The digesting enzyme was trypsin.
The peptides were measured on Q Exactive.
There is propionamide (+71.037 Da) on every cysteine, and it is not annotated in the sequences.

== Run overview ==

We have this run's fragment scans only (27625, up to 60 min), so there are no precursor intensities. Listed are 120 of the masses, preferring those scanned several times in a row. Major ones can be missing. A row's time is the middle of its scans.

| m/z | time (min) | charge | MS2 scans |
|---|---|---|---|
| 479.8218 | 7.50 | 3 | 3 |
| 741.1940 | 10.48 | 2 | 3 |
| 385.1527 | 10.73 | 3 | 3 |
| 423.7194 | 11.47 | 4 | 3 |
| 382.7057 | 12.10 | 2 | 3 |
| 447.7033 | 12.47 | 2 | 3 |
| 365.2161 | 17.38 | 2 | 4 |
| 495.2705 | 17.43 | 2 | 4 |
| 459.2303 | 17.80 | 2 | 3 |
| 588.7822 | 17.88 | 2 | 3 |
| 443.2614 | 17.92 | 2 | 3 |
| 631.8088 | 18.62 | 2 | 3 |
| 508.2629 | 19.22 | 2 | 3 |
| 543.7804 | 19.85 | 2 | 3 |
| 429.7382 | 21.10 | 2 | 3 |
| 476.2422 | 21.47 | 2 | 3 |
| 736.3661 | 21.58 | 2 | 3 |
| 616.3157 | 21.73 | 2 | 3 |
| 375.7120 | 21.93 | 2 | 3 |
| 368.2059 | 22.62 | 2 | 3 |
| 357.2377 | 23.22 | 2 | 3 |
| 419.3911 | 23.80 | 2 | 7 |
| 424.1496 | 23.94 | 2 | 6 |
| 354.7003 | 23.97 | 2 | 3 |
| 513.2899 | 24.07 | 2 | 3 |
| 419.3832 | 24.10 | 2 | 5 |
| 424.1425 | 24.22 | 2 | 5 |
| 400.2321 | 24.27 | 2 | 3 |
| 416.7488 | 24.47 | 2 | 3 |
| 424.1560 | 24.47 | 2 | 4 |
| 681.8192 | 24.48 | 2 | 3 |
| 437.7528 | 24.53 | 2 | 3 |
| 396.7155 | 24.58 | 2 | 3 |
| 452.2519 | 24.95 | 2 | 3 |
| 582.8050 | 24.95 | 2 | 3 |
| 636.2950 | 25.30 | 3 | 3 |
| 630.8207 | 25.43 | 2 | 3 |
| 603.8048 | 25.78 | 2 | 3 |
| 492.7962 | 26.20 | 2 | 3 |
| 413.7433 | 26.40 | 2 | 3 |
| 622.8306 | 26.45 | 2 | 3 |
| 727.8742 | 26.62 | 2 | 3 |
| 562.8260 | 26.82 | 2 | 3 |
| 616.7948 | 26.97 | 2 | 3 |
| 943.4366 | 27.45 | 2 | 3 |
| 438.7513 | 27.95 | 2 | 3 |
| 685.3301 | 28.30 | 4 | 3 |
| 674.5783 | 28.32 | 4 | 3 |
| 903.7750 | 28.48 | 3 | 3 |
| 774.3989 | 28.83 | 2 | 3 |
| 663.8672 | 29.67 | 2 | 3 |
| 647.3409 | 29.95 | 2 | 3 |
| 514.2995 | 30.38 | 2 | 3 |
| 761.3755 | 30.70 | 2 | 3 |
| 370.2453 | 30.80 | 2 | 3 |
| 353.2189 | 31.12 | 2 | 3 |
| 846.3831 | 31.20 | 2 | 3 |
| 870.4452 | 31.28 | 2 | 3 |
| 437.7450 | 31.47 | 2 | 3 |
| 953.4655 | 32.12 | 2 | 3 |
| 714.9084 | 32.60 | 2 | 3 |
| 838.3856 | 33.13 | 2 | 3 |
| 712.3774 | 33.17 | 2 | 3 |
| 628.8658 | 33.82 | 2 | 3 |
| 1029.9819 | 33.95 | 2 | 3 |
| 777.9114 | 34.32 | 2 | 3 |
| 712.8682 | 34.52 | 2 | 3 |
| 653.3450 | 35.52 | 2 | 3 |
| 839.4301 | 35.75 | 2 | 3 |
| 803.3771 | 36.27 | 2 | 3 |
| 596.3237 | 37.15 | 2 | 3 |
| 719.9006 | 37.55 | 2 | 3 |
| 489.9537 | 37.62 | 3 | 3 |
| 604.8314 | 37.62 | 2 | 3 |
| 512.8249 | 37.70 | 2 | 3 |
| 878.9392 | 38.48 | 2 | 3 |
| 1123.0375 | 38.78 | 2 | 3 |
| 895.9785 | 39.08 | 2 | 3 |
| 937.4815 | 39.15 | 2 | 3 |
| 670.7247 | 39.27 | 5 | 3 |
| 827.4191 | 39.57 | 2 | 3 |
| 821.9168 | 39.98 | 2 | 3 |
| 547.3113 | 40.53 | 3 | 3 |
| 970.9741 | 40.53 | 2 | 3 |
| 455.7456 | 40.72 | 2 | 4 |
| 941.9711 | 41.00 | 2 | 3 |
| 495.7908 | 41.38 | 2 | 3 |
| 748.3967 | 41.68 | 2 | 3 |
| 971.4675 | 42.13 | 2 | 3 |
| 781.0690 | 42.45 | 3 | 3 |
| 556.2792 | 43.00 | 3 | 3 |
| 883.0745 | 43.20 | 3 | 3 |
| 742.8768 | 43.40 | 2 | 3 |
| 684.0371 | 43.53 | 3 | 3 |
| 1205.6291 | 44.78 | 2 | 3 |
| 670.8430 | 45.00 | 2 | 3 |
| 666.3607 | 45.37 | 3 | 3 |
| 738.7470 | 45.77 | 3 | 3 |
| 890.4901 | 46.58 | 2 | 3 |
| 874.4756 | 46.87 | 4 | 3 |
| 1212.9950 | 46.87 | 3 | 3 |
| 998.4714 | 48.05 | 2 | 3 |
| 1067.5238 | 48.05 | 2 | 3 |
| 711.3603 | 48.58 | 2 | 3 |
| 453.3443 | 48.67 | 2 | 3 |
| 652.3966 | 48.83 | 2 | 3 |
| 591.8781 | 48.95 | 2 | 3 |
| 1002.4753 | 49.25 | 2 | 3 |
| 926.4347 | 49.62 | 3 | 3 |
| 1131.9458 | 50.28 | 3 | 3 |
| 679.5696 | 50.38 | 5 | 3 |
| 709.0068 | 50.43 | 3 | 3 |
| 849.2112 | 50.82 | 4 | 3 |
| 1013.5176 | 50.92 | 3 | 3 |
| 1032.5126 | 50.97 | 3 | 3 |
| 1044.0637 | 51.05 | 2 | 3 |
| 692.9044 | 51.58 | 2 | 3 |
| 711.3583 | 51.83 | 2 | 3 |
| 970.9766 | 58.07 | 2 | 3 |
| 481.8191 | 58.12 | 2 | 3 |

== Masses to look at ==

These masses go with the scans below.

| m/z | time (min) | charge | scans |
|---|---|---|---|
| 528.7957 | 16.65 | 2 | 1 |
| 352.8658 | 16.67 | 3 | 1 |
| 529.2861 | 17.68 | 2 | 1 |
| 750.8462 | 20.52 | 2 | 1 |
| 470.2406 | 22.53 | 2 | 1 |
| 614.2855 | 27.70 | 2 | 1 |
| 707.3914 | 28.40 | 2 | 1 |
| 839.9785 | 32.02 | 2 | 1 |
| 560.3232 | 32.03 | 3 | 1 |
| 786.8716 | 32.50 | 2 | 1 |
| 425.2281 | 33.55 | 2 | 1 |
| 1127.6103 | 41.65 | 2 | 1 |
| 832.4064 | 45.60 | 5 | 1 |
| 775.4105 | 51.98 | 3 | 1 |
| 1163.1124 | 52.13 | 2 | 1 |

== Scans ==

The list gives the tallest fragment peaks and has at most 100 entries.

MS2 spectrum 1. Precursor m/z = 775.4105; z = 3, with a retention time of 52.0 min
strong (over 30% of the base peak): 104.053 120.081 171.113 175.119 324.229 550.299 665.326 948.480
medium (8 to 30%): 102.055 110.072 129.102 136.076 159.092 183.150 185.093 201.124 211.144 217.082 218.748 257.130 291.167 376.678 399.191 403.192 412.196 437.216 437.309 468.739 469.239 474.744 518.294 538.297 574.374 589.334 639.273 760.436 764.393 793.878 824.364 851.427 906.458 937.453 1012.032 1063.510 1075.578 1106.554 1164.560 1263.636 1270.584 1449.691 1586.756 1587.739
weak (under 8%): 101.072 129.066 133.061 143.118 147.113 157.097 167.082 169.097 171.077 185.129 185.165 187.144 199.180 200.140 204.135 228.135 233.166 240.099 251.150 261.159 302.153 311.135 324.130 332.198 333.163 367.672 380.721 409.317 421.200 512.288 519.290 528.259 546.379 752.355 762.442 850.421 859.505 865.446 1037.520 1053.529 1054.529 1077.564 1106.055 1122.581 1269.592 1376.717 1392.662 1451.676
Peaks accounted for:
| m/z | ion |
|---|---|
| 948.480 | y8 |
| 104.053 | immonium M |
| 120.081 | immonium F |
| 175.119 | y1 |
| 665.326 | y5 |
| 324.229 | internal PLL |
| 171.113 | b2 |
| 550.299 | y4 |
| 211.144 | internal PL |
| 793.878 | y14^2+ |
| 110.072 | immonium H |
| 474.744 | y8^2+ |
| 851.427 | y7 |
| 1012.032 | y18^2+ |
| 1449.691 | y13 |
| 183.150 | internal PL-28 |
| 764.393 | y6 |
| 437.216 | y3 |
| 574.374 | internal PLLIH |
| 1164.560 | y10 |
| 1586.756 | y14 |
| 1063.510 | y9 |
| 1106.554 | y20^2+ isotope |
| 217.082 | internal TD |
| 185.093 | internal PS |
| 1263.636 | y11 |
| 399.191 | internal DPSV |
| 102.055 | immonium E |
| 201.124 | internal VT |
| 1106.055 | y20^2+ |
| 143.118 | a2 |
| 512.288 | b5 |
| 251.150 | internal IH |
| 167.082 | internal PS-18 |
| 302.153 | b3 |
| 324.130 | internal HGE |
| 1376.717 | b13 |
| 157.097 | internal PS-28 |
| 1392.662 | y12 |
| 261.159 | internal IF |
| 850.421 | y15^2+ |
| 333.163 | y5^2+ |
| 233.166 | internal IF-28 |
| 1077.564 | y19^2+ |
Top candidate: IGMPLLIHGEVTDPSVDIFDR
How sure: probable, 90%
Probably co-isolated: QQAAFHSALVSEFMWANLSGK (3+, m/z 774.72): y1 147.113, y2 204.135, y3 291.167, y5 518.294, y6 589.334, y8 906.458, y11 1269.592

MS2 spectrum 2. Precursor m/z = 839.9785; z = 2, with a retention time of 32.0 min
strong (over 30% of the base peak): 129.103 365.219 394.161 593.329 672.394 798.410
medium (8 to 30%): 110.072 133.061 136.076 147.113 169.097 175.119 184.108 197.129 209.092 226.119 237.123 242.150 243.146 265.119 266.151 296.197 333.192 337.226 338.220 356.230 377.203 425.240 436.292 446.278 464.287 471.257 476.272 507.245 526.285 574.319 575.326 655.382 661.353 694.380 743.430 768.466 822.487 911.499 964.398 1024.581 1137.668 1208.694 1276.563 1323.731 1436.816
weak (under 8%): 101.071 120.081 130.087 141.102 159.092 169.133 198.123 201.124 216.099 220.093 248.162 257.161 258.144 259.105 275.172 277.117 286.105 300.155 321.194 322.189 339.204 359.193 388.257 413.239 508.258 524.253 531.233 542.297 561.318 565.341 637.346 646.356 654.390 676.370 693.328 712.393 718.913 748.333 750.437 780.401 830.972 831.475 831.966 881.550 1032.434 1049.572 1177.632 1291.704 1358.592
Peaks accounted for:
| m/z | ion |
|---|---|
| 129.103 | y1-18 |
| 798.410 | y7 |
| 1323.731 | y12 |
| 226.119 | b2-17 |
| 243.146 | b2 |
| 1024.581 | y9 |
| 911.499 | y8 |
| 661.353 | y6 |
| 356.230 | b3 |
| 1436.816 | y13 |
| 694.380 | b13-17^2+ |
| 110.072 | immonium H |
| 147.113 | y1 |
| 1208.694 | y11 |
| 1137.668 | y10 |
| 471.257 | b4 |
| 655.382 | b6 |
| 768.466 | b7 |
| 574.319 | y5 |
| 338.220 | b3-18 |
| 258.144 | y2-17 |
| 413.239 | internal LDAL |
| 300.155 | internal LDA |
| 831.475 | parent-17^2+ |
| 542.297 | b5 |
| 388.257 | y3 |
| 881.550 | b8 |
| 130.087 | y1-17 |
| 101.071 | immonium Q |
| 339.204 | b3-17 |
| 637.346 | b12-18^2+ |
| 275.172 | y2 |
| 257.161 | y2-18 |
| 830.972 | parent-18^2+ |
| 646.356 | b12^2+ |
| 1291.704 | b12 |
| 718.913 | y13^2+ |
| 780.401 | y7-18 |
Top candidate: NKLDALLIHSGELQK
How sure: confident, 99%

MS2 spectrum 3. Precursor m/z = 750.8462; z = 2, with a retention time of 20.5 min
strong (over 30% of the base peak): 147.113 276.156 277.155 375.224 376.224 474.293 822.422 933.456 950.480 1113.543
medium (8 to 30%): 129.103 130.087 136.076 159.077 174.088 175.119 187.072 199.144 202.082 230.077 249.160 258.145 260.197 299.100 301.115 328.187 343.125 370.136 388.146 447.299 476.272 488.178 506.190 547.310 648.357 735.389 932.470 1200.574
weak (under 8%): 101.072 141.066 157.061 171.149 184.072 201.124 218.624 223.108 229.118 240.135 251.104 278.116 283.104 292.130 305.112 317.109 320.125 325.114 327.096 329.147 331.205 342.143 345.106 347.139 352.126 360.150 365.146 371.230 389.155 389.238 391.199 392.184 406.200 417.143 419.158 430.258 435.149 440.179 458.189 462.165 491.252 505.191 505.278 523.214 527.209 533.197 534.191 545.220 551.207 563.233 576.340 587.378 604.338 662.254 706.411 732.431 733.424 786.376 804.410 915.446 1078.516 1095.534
Peaks accounted for:
| m/z | ion |
|---|---|
| 822.422 | y8 |
| 950.480 | y9 |
| 933.456 | y9-17 |
| 1113.543 | y10 |
| 147.113 | y1 |
| 735.389 | y7 |
| 136.076 | immonium Y |
| 370.136 | b4-18 |
| 476.272 | y4 |
| 187.072 | b2 |
| 388.146 | b4 |
| 260.197 | y2 |
| 129.103 | y1-18 |
| 202.082 | internal NS |
| 1200.574 | y11 |
| 547.310 | y5 |
| 648.357 | y6 |
| 301.115 | b3 |
| 932.470 | y9-18 |
| 130.087 | y1-17 |
| 159.077 | a2 |
| 174.088 | internal NS-28 |
| 230.077 | internal DN |
| 299.100 | internal DNS-18 |
| 523.214 | a5 |
| 533.197 | b5-18 |
| 292.130 | internal YQ |
| 184.072 | internal NS-18 |
| 223.108 | internal SY-28 |
| 371.230 | y3-18 |
| 389.238 | y3 |
| 804.410 | y8-18 |
| 365.146 | internal NSY |
| 360.150 | a4 |
| 283.104 | b3-18 |
| 317.109 | internal DNS |
| 101.072 | immonium Q |
| 551.207 | b5 |
| 251.104 | internal SY |
| 1095.534 | y10-18 |
Top candidate: ADNSYQSSTASELK
How sure: confident, 99%

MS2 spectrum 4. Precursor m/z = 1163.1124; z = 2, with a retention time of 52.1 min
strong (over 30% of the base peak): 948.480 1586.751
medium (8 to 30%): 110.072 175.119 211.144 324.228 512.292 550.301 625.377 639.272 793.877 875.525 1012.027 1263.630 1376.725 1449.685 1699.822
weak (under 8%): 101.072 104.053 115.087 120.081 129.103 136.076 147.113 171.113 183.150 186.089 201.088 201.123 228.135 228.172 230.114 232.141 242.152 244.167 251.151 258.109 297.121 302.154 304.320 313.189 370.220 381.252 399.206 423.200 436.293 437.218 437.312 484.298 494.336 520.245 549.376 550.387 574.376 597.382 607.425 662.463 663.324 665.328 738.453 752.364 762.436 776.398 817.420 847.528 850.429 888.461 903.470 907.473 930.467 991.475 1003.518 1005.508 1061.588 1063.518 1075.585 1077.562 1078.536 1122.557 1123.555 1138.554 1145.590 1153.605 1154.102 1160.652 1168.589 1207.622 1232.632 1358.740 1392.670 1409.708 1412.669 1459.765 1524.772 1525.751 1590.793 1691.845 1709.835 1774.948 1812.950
Peaks accounted for:
| m/z | ion |
|---|---|
| 948.480 | y8 |
| 1586.751 | y14 |
| 1449.685 | y13 |
| 550.301 | y4 |
| 175.119 | y1 |
| 324.228 | internal PLL |
| 1376.725 | b13 |
| 625.377 | b6 |
| 512.292 | b5 |
| 1012.027 | y18^2+ |
| 793.877 | y14^2+ |
| 1699.822 | y15 |
| 211.144 | internal PL |
| 875.525 | b8 |
| 1263.630 | y11 |
| 110.072 | immonium H |
| 738.453 | b7 |
| 399.206 | b4 |
| 183.150 | internal PL-28 |
| 437.312 | internal PLLI |
| 1061.588 | b10 |
| 1392.670 | y12 |
| 597.382 | a6 |
| 665.328 | y5 |
| 120.081 | immonium F |
| 484.298 | a5 |
| 1154.102 | parent-17^2+ |
| 437.218 | y3 |
| 104.053 | immonium M |
| 1063.518 | y9 |
| 847.528 | a8 |
| 574.376 | internal PLLIH |
| 930.467 | y8-18 |
| 850.429 | y15^2+ |
| 1160.652 | b11 |
| 423.200 | internal HGEV |
| 251.151 | internal IH |
| 1077.562 | y19^2+ |
| 1153.605 | parent-18^2+ |
| 201.123 | internal VT |
| 1003.518 | y18-17^2+ |
| 302.154 | b3 |
| 171.113 | b2 |
Top candidate: IGMPLLIHGEVTDPSVDIFDR selected as M+1
How sure: confident, 99%

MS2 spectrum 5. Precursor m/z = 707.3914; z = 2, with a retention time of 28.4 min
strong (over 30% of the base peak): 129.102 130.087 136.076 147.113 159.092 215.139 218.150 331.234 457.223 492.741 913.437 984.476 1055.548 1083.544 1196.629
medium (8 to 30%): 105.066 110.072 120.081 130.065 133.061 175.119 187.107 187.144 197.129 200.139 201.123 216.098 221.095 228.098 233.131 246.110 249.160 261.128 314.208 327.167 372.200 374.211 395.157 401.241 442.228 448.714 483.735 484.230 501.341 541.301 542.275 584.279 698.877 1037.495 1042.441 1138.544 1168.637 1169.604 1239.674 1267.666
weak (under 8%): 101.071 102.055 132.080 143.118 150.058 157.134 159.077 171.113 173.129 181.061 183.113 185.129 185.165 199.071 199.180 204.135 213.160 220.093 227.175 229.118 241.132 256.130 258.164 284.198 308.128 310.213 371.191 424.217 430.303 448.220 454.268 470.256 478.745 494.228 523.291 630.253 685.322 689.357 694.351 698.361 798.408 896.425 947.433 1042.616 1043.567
Peaks accounted for:
| m/z | ion |
|---|---|
| 1083.544 | b10 |
| 984.476 | b9 |
| 218.150 | y2 |
| 147.113 | y1 |
| 913.437 | b8 |
| 129.102 | y1-18 |
| 215.139 | internal TL |
| 492.741 | b9^2+ |
| 331.234 | y3 |
| 1196.629 | b11 |
| 457.223 | b8^2+ |
| 130.087 | y1-17 |
| 1055.548 | a10 |
| 187.144 | internal TL-28 |
| 584.279 | b5 |
| 1168.637 | a11 |
| 1267.666 | b12 |
| 314.208 | y3-17 |
| 216.098 | b2 |
| 200.139 | y2-18 |
| 542.275 | b10^2+ |
| 501.341 | y5 |
| 372.200 | b3 |
| 201.123 | y2-17 |
| 698.877 | parent-17^2+ |
| 484.230 | b9-17^2+ |
| 1239.674 | a12 |
| 483.735 | b9-18^2+ |
| 448.714 | b8-17^2+ |
| 197.129 | internal TL-18 |
| 171.113 | internal AV |
| 185.129 | internal LA |
| 448.220 | b8-18^2+ |
| 143.118 | internal AV-28 |
| 229.118 | internal LD |
| 213.160 | internal VL |
| 685.322 | b6 |
| 199.071 | b2-17 |
| 430.303 | y4 |
| 157.134 | internal LA-28 |
| 284.198 | internal AVL |
| 185.165 | internal VL-28 |
| 798.408 | b7 |
Top candidate: NTRPDTLDAVLAK
How sure: confident, 99%

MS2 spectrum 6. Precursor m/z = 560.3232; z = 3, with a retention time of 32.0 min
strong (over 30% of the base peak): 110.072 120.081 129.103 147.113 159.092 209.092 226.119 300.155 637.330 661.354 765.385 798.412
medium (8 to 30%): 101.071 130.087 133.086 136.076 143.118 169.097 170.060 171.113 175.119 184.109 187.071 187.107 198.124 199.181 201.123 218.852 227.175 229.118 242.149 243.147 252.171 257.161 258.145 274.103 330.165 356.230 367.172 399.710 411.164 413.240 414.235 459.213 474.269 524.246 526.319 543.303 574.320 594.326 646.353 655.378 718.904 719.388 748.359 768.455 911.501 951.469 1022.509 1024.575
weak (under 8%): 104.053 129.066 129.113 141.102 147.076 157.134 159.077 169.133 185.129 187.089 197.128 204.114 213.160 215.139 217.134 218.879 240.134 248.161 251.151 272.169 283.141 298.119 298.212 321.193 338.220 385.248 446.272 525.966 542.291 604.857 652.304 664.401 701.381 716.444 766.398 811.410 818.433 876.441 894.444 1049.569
The same neutral mass as scan 2, in a different charge state and at about the same time. Shared peaks include that scan's b12^2+, y1, y5, y6, y7, y8, y9 and y13^2+.
Peaks accounted for:
| m/z | ion |
|---|---|
| 129.103 | y1-18 |
| 110.072 | immonium H |
| 798.412 | y7 |
| 300.155 | internal LDA |
| 661.354 | y6 |
| 147.113 | y1 |
| 226.119 | b2-17 |
| 399.710 | y7^2+ |
| 413.240 | internal LDAL |
| 911.501 | y8 |
| 243.147 | b2 |
| 130.087 | y1-17 |
| 356.230 | b3 |
| 655.378 | b6 |
| 258.145 | y2-17 |
| 101.071 | immonium Q |
| 574.320 | y5 |
| 1024.575 | y9 |
| 768.455 | b7 |
| 718.904 | y13^2+ |
| 646.353 | b12^2+ |
| 274.103 | internal SGE |
| 411.164 | internal HSGE |
| 257.161 | y2-18 |
| 542.291 | b5 |
| 298.212 | internal ALL |
| 604.857 | y11^2+ |
| 338.220 | b3-18 |
Top candidate: NKLDALLIHSGELQK
How sure: confident, 99%

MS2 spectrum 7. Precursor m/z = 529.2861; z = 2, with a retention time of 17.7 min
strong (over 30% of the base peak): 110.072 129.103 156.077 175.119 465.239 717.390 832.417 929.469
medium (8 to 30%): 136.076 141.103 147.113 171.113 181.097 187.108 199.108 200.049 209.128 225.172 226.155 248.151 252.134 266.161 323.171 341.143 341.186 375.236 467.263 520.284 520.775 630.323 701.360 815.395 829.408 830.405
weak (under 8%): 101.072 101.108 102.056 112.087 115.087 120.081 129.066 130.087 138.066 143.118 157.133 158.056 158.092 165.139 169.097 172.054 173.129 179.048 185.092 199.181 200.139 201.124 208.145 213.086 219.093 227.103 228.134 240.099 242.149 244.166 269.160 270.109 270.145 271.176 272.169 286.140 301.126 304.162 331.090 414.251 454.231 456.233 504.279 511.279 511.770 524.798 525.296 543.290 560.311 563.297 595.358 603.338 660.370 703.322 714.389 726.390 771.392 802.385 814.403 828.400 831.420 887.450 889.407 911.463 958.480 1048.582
Peaks accounted for:
| m/z | ion |
|---|---|
| 929.469 | y9 |
| 717.390 | y7 |
| 832.417 | y8 |
| 465.239 | y9^2+ |
| 175.119 | y1 |
| 226.155 | b2 |
| 520.775 | parent-17^2+ |
| 520.284 | parent-18^2+ |
| 209.128 | b2-17 |
| 341.186 | b3 |
| 375.236 | y3 |
| 815.395 | y8-17 |
| 323.171 | b3-18 |
| 158.092 | y1-17 |
| 101.108 | a1 |
| 213.086 | internal PN[+0.9840] |
| 504.279 | y4 |
| 911.463 | y9-18 |
| 660.370 | y6 |
| 208.145 | b2-18 |
| 814.403 | y8-18 |
| 456.233 | y9-18^2+ |
| 102.056 | immonium E |
| 173.129 | internal SL-28 |
| 112.087 | immonium R-17 |
| 185.092 | internal PN[+0.9840]-28 |
| 270.109 | internal PN[+0.9840]G |
| 286.140 | internal GVE |
| 201.124 | internal SL |
| 271.176 | y2-17 |
Top candidate: KPN[+0.9840]GGVESLR
How sure: confident, 99%

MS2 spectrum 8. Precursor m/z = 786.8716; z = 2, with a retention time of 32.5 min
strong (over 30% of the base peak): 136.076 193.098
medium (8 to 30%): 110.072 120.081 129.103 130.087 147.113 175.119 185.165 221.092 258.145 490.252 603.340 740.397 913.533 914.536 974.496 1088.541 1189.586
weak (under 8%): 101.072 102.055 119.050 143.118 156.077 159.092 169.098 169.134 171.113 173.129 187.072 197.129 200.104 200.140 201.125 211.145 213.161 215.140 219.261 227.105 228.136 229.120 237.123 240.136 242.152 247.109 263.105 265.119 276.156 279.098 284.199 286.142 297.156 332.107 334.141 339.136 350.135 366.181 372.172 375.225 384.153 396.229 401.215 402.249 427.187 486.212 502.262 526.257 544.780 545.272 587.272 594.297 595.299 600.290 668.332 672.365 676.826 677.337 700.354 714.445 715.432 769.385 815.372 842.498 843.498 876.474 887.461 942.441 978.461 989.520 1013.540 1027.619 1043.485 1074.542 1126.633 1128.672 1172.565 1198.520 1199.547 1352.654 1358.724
Peaks accounted for:
| m/z | ion |
|---|---|
| 136.076 | immonium Y |
| 193.098 | a2 |
| 129.103 | y1-18 |
| 147.113 | y1 |
| 110.072 | immonium H |
| 221.092 | b2 |
| 1189.586 | y10 |
| 740.397 | y6 |
| 120.081 | immonium F |
| 1088.541 | y9 |
| 130.087 | y1-17 |
| 490.252 | y4 |
| 974.496 | y8 |
| 258.145 | y2-18 |
| 603.340 | y5 |
| 276.156 | y2 |
| 375.225 | y3 |
| 887.461 | y7 |
| 595.299 | y10^2+ |
| 265.119 | internal YT |
| 676.826 | y11^2+ |
| 237.123 | internal YT-28 |
| 384.153 | b3 |
| 1352.654 | y11 |
| 102.055 | immonium E |
| 1198.520 | b10 |
| 1172.565 | y10-17 |
| 201.125 | internal LD-28 |
| 247.109 | internal YT-18 |
| 486.212 | internal NSFH |
| 229.120 | internal LD |
Top candidate: GYYTNSFHLDVEK
How sure: confident, 99%

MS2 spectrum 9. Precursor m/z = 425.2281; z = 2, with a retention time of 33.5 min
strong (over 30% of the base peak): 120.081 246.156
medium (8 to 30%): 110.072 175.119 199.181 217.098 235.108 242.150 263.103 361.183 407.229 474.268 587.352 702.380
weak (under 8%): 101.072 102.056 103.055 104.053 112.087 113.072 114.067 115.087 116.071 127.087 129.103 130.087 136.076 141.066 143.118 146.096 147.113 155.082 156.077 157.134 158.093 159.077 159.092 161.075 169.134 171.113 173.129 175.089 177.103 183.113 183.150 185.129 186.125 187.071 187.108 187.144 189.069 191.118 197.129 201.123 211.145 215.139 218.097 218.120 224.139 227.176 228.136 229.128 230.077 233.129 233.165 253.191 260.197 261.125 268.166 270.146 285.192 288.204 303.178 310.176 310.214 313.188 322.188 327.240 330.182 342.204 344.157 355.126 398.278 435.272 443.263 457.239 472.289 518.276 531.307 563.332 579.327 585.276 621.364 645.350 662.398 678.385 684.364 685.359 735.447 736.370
Peaks accounted for:
| m/z | ion |
|---|---|
| 120.081 | immonium F |
| 246.156 | y2 |
| 587.352 | y5 |
| 702.380 | y6 |
| 175.119 | y1 |
| 263.103 | b2 |
| 235.108 | a2 |
| 361.183 | y3 |
| 474.268 | y4 |
| 199.181 | internal LI-28 |
| 158.093 | y1-17 |
| 344.157 | y3-17 |
| 229.128 | y2-17 |
| 227.176 | internal LI |
| 112.087 | immonium R-17 |
| 684.364 | y6-18 |
| 457.239 | y4-17 |
| 342.204 | internal DLI |
| 187.071 | internal DA |
| 159.077 | internal DA-28 |
| 685.359 | y6-17 |
Top candidate: FDLIDAR
How sure: confident, 99%

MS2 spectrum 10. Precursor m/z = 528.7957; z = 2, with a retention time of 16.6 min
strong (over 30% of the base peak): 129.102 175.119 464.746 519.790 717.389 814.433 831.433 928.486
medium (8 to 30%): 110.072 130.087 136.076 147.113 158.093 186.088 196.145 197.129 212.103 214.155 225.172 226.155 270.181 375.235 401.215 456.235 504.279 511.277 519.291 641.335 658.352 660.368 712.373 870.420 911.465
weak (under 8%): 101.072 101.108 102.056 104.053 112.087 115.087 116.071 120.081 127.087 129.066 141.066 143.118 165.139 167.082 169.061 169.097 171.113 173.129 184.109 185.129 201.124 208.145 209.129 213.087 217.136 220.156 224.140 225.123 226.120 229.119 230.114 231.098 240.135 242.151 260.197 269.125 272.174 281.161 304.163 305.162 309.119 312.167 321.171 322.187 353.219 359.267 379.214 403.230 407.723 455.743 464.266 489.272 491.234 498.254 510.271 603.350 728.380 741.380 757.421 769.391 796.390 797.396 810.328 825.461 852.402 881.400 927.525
Relative to scan 7, the neutral mass is about 0.98 Da lighter. The peaks in common include scan 7's b2, y1, y3, y4, y6 and y7. Moved by the same mass, divided by the ion's charge: scan 7's y8 to 831.433, y9 to 928.486, y9^2+ to 464.746.
Peaks accounted for:
| m/z | ion |
|---|---|
| 928.486 | y9 |
| 831.433 | y8 |
| 519.790 | parent-18^2+ |
| 175.119 | y1 |
| 717.389 | y7 |
| 464.746 | y9^2+ |
| 504.279 | y4 |
| 226.155 | b2 |
| 375.235 | y3 |
| 456.235 | y9-17^2+ |
| 212.103 | internal PN |
| 660.368 | y6 |
| 158.093 | y1-17 |
| 911.465 | y9-17 |
| 208.145 | b2-18 |
| 101.108 | a1 |
| 322.187 | b3-18 |
| 455.743 | y9-18^2+ |
| 269.125 | internal PNG |
| 209.129 | b2-17 |
| 201.124 | internal SL |
| 184.109 | internal PN-28 |
| 173.129 | internal SL-28 |
| 102.056 | immonium E |
| 379.214 | b4-18 |
| 112.087 | immonium R-17 |
| 603.350 | y5 |
| 769.391 | b8 |
| 229.119 | internal VE |
Top candidate: KPNGGVESLR
How sure: confident, 99%
Probably co-isolated: ETIAHTVER (2+, m/z 528.28): b2 231.098, y2 304.163, y3 403.230, y5 641.335, y6 712.373, y7 825.461

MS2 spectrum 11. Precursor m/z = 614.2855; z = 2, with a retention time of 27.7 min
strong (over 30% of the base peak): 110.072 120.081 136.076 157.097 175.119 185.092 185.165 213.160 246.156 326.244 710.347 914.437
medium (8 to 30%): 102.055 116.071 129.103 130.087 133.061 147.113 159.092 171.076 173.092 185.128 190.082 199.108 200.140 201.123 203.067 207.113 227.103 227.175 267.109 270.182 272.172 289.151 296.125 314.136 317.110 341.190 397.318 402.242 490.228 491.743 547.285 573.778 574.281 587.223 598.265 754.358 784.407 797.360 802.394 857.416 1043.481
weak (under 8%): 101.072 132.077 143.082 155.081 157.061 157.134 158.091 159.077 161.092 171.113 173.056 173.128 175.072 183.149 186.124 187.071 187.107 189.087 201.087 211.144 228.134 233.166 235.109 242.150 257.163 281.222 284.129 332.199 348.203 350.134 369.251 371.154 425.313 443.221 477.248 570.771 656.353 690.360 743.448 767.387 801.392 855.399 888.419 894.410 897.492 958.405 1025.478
Peaks accounted for:
| m/z | ion |
|---|---|
| 246.156 | y2 |
| 136.076 | immonium Y |
| 914.437 | y8 |
| 175.119 | y1 |
| 157.097 | a2 |
| 120.081 | immonium F |
| 185.092 | b2 |
| 710.347 | y6 |
| 1043.481 | y9 |
| 547.285 | y5 |
| 102.055 | immonium E |
| 857.416 | y7 |
| 296.125 | b3-18 |
| 314.136 | b3 |
| 570.771 | y10^2+ |
| 371.154 | b4 |
| 1025.478 | y9-18 |
| 158.091 | y1-17 |
| 443.221 | y4-17 |
Top candidate: SPEGFYSVDAR
How sure: confident, 99%

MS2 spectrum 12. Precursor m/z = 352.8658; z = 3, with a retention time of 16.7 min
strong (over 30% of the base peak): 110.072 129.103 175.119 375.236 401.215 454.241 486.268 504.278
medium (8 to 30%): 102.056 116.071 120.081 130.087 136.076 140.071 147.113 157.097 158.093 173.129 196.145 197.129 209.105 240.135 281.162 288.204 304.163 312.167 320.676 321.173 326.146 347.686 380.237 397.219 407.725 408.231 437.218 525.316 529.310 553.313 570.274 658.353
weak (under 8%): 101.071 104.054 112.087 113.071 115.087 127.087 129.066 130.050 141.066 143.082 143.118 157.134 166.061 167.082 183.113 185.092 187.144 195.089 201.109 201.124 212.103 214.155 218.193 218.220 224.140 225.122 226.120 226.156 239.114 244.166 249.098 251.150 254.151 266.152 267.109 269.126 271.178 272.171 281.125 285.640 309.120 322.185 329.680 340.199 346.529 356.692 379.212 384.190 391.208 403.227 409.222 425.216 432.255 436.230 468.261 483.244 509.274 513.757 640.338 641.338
Same neutral mass as scan 10, in a different charge state and at about the same time. Shared peaks include that scan's b2, y1, y3 and y4.
Peaks accounted for:
| m/z | ion |
|---|---|
| 175.119 | y1 |
| 504.278 | y4 |
| 375.236 | y3 |
| 454.241 | b5 |
| 486.268 | y4-18 |
| 102.056 | immonium E |
| 553.313 | b6 |
| 326.146 | internal PNGG |
| 288.204 | y2 |
| 158.093 | y1-17 |
| 525.316 | a6 |
| 397.219 | b4 |
| 437.218 | b5-17 |
| 271.178 | y2-17 |
| 226.156 | b2 |
| 112.087 | immonium R-17 |
| 379.212 | b4-18 |
| 436.230 | b5-18 |
| 269.126 | internal PNG |
| 340.199 | b3 |
| 425.216 | internal PNGGV |
| 322.185 | b3-18 |
Top candidate: KPNGGVESLR
How sure: confident, 99%

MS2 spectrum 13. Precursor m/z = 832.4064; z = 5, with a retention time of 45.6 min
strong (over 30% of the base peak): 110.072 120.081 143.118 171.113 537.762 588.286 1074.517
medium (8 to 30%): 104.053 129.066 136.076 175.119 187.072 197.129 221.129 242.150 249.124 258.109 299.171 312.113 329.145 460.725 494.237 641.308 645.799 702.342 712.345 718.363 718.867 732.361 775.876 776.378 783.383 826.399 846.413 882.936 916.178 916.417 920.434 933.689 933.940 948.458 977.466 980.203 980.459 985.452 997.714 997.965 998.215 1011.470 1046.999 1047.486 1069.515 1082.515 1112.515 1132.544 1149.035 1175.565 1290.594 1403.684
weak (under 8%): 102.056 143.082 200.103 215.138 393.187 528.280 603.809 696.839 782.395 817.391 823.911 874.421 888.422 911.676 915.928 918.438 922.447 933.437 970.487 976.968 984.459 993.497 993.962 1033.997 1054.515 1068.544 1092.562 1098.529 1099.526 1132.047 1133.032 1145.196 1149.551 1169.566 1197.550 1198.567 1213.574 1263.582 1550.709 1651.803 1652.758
Peaks accounted for:
| m/z | ion |
|---|---|
| 171.113 | b2 |
| 143.118 | a2 |
| 1074.517 | y10 |
| 537.762 | y10^2+ |
| 588.286 | y11^2+ |
| 110.072 | immonium H |
| 120.081 | immonium F |
| 783.383 | y7 |
| 826.399 | y15^2+ |
| 1290.594 | y12 |
| 258.109 | internal AGE |
| 1175.565 | y11 |
| 712.345 | y6 |
| 702.342 | y13^2+ |
| 242.150 | b3 |
| 882.936 | y16^2+ |
| 776.378 | y14^2+ isotope |
| 977.466 | y9 |
| 175.119 | y1 |
| 329.145 | internal AAGE |
| 775.876 | y14^2+ |
| 1132.544 | b23^2+ isotope |
| 104.053 | immonium M |
| 187.072 | internal GE |
| 460.725 | y8^2+ |
| 1403.684 | y13 |
| 641.308 | y5 |
| 221.129 | internal TF-28 |
| 920.434 | y8 |
| 197.129 | internal IT-18 |
| 1149.035 | y21^2+ |
| 249.124 | internal TF |
| 299.171 | b4 |
| 136.076 | immonium Y |
| 948.458 | y17^2+ |
| 645.799 | y12^2+ |
| 129.066 | internal AG |
| 494.237 | y4 |
| 1213.574 | y22^2+ |
| 1033.997 | y19^2+ |
| 102.056 | immonium E |
| 1149.551 | b34^3+ |
| 1098.529 | y20^2+ |
| 976.968 | y18^2+ |
| 200.103 | internal AAG |
| 817.391 | y15-18^2+ |
| 1132.047 | b23^2+ |
| 1651.803 | y15 |
| 143.082 | internal AA |
| 393.187 | y3 |
| 1197.550 | b24^2+ |
| 215.138 | internal IT |
| 874.421 | y16-17^2+ |
Top candidate: VAAGEAGGITQHIGAYHVETENGMITFLDTPGHAAFTSMR
How sure: confident, 99%

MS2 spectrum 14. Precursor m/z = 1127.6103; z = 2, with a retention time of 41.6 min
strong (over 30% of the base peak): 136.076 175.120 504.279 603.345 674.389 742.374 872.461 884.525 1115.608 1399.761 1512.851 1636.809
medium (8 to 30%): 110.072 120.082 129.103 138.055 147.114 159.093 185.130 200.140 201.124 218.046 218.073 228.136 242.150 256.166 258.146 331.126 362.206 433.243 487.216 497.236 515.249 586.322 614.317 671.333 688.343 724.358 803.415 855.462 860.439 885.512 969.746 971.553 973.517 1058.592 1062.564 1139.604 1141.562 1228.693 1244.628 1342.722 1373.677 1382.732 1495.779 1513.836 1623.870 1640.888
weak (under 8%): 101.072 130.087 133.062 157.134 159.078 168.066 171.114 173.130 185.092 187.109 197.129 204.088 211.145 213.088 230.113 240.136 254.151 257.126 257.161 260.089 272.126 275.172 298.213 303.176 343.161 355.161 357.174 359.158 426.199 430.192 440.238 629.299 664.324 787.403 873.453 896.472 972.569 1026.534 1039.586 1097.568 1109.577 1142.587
Peaks accounted for:
| m/z | ion |
|---|---|
| 1115.608 | y12 |
| 1399.761 | y15 |
| 504.279 | y5 |
| 884.525 | y9 |
| 742.374 | b8 |
| 1512.851 | y16 |
| 603.345 | y6 |
| 674.389 | y7 |
| 433.243 | y4 |
| 1228.693 | y13 |
| 614.317 | b7 |
| 515.249 | b6 |
| 362.206 | y3 |
| 258.146 | y2-17 |
| 129.103 | y1-18 |
| 971.553 | y10 |
| 228.136 | internal VQ |
| 331.126 | internal ASGD |
| 855.462 | b9 |
| 1342.722 | y14 |
| 1640.888 | y17 |
| 1139.604 | b12 |
| 147.114 | y1 |
| 185.130 | b2 |
| 242.150 | internal QI |
| 497.236 | b6-18 |
| 586.322 | y6-17 |
| 1382.732 | y15-17 |
| 1058.592 | y11 |
| 1623.870 | y17-17 |
| 256.166 | b3 |
| 724.358 | b8-18 |
| 200.140 | internal VQ-28 |
| 1026.534 | b11 |
| 272.126 | internal GDV |
| 211.145 | internal PL |
| 260.089 | internal SGD |
| 359.158 | internal SGDV |
| 171.114 | internal IG |
| 343.161 | internal DVQ |
| 157.134 | a2 |
| 101.072 | immonium Q |
| 275.172 | y2 |
| 130.087 | y1-17 |
| 159.078 | internal AS |
| 185.092 | internal SP |
| 230.113 | internal AAS |
| 257.161 | y2-18 |
Top candidate: ALASGDVQIGNIGSSPLAVAASQK
How sure: confident, 99%

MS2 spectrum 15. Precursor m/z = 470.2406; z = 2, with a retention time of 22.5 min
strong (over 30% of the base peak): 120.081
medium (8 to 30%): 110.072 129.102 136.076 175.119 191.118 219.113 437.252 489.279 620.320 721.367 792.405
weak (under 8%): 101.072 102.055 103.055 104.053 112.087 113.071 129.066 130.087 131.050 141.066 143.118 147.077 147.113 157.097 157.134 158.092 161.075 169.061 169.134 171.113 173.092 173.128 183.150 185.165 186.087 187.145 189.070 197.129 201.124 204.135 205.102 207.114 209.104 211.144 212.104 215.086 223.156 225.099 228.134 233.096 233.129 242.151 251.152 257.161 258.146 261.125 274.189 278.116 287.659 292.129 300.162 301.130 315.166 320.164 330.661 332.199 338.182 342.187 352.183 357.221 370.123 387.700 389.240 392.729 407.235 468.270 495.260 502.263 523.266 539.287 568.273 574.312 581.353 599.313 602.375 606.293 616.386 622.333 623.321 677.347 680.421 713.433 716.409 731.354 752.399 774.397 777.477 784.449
Peaks accounted for:
| m/z | ion |
|---|---|
| 120.081 | immonium F |
| 721.367 | y6 |
| 191.118 | a2 |
| 175.119 | y1 |
| 489.279 | y4 |
| 219.113 | b2 |
| 620.320 | y5 |
| 792.405 | y7 |
| 104.053 | immonium M |
| 774.397 | y7-18 |
| 274.189 | y2 |
| 205.102 | internal TM-28 |
| 315.166 | internal TNV |
| 158.092 | y1-17 |
| 387.700 | y7-18^2+ |
| 257.161 | y2-17 |
| 233.096 | internal TM |
| 112.087 | immonium R-17 |
| 215.086 | internal TM-18 |
| 352.183 | y6-18^2+ |
| 173.092 | internal AT |
| 320.164 | b3 |
Top candidate: FATMTNVR
How sure: confident, 99%

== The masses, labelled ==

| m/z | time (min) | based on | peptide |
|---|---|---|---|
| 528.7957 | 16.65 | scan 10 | KPNGGVESLR |
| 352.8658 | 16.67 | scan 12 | KPNGGVESLR |
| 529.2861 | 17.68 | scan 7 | KPN[+0.9840]GGVESLR |
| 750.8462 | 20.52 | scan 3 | ADNSYQSSTASELK |
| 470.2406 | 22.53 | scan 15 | FATMTNVR |
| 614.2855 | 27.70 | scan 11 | SPEGFYSVDAR |
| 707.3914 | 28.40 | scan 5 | NTRPDTLDAVLAK |
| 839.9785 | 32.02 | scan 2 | NKLDALLIHSGELQK |
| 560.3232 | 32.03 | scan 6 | NKLDALLIHSGELQK |
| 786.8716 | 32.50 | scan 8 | GYYTNSFHLDVEK |
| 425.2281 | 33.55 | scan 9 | FDLIDAR |
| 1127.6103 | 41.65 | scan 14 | ALASGDVQIGNIGSSPLAVAASQK |
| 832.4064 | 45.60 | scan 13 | VAAGEAGGITQHIGAYHVETENGMITFLDTPGHAAFTSMR |
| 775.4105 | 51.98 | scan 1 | IGMPLLIHGEVTDPSVDIFDR |
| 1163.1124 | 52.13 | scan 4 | IGMPLLIHGEVTDPSVDIFDR selected as M+1 |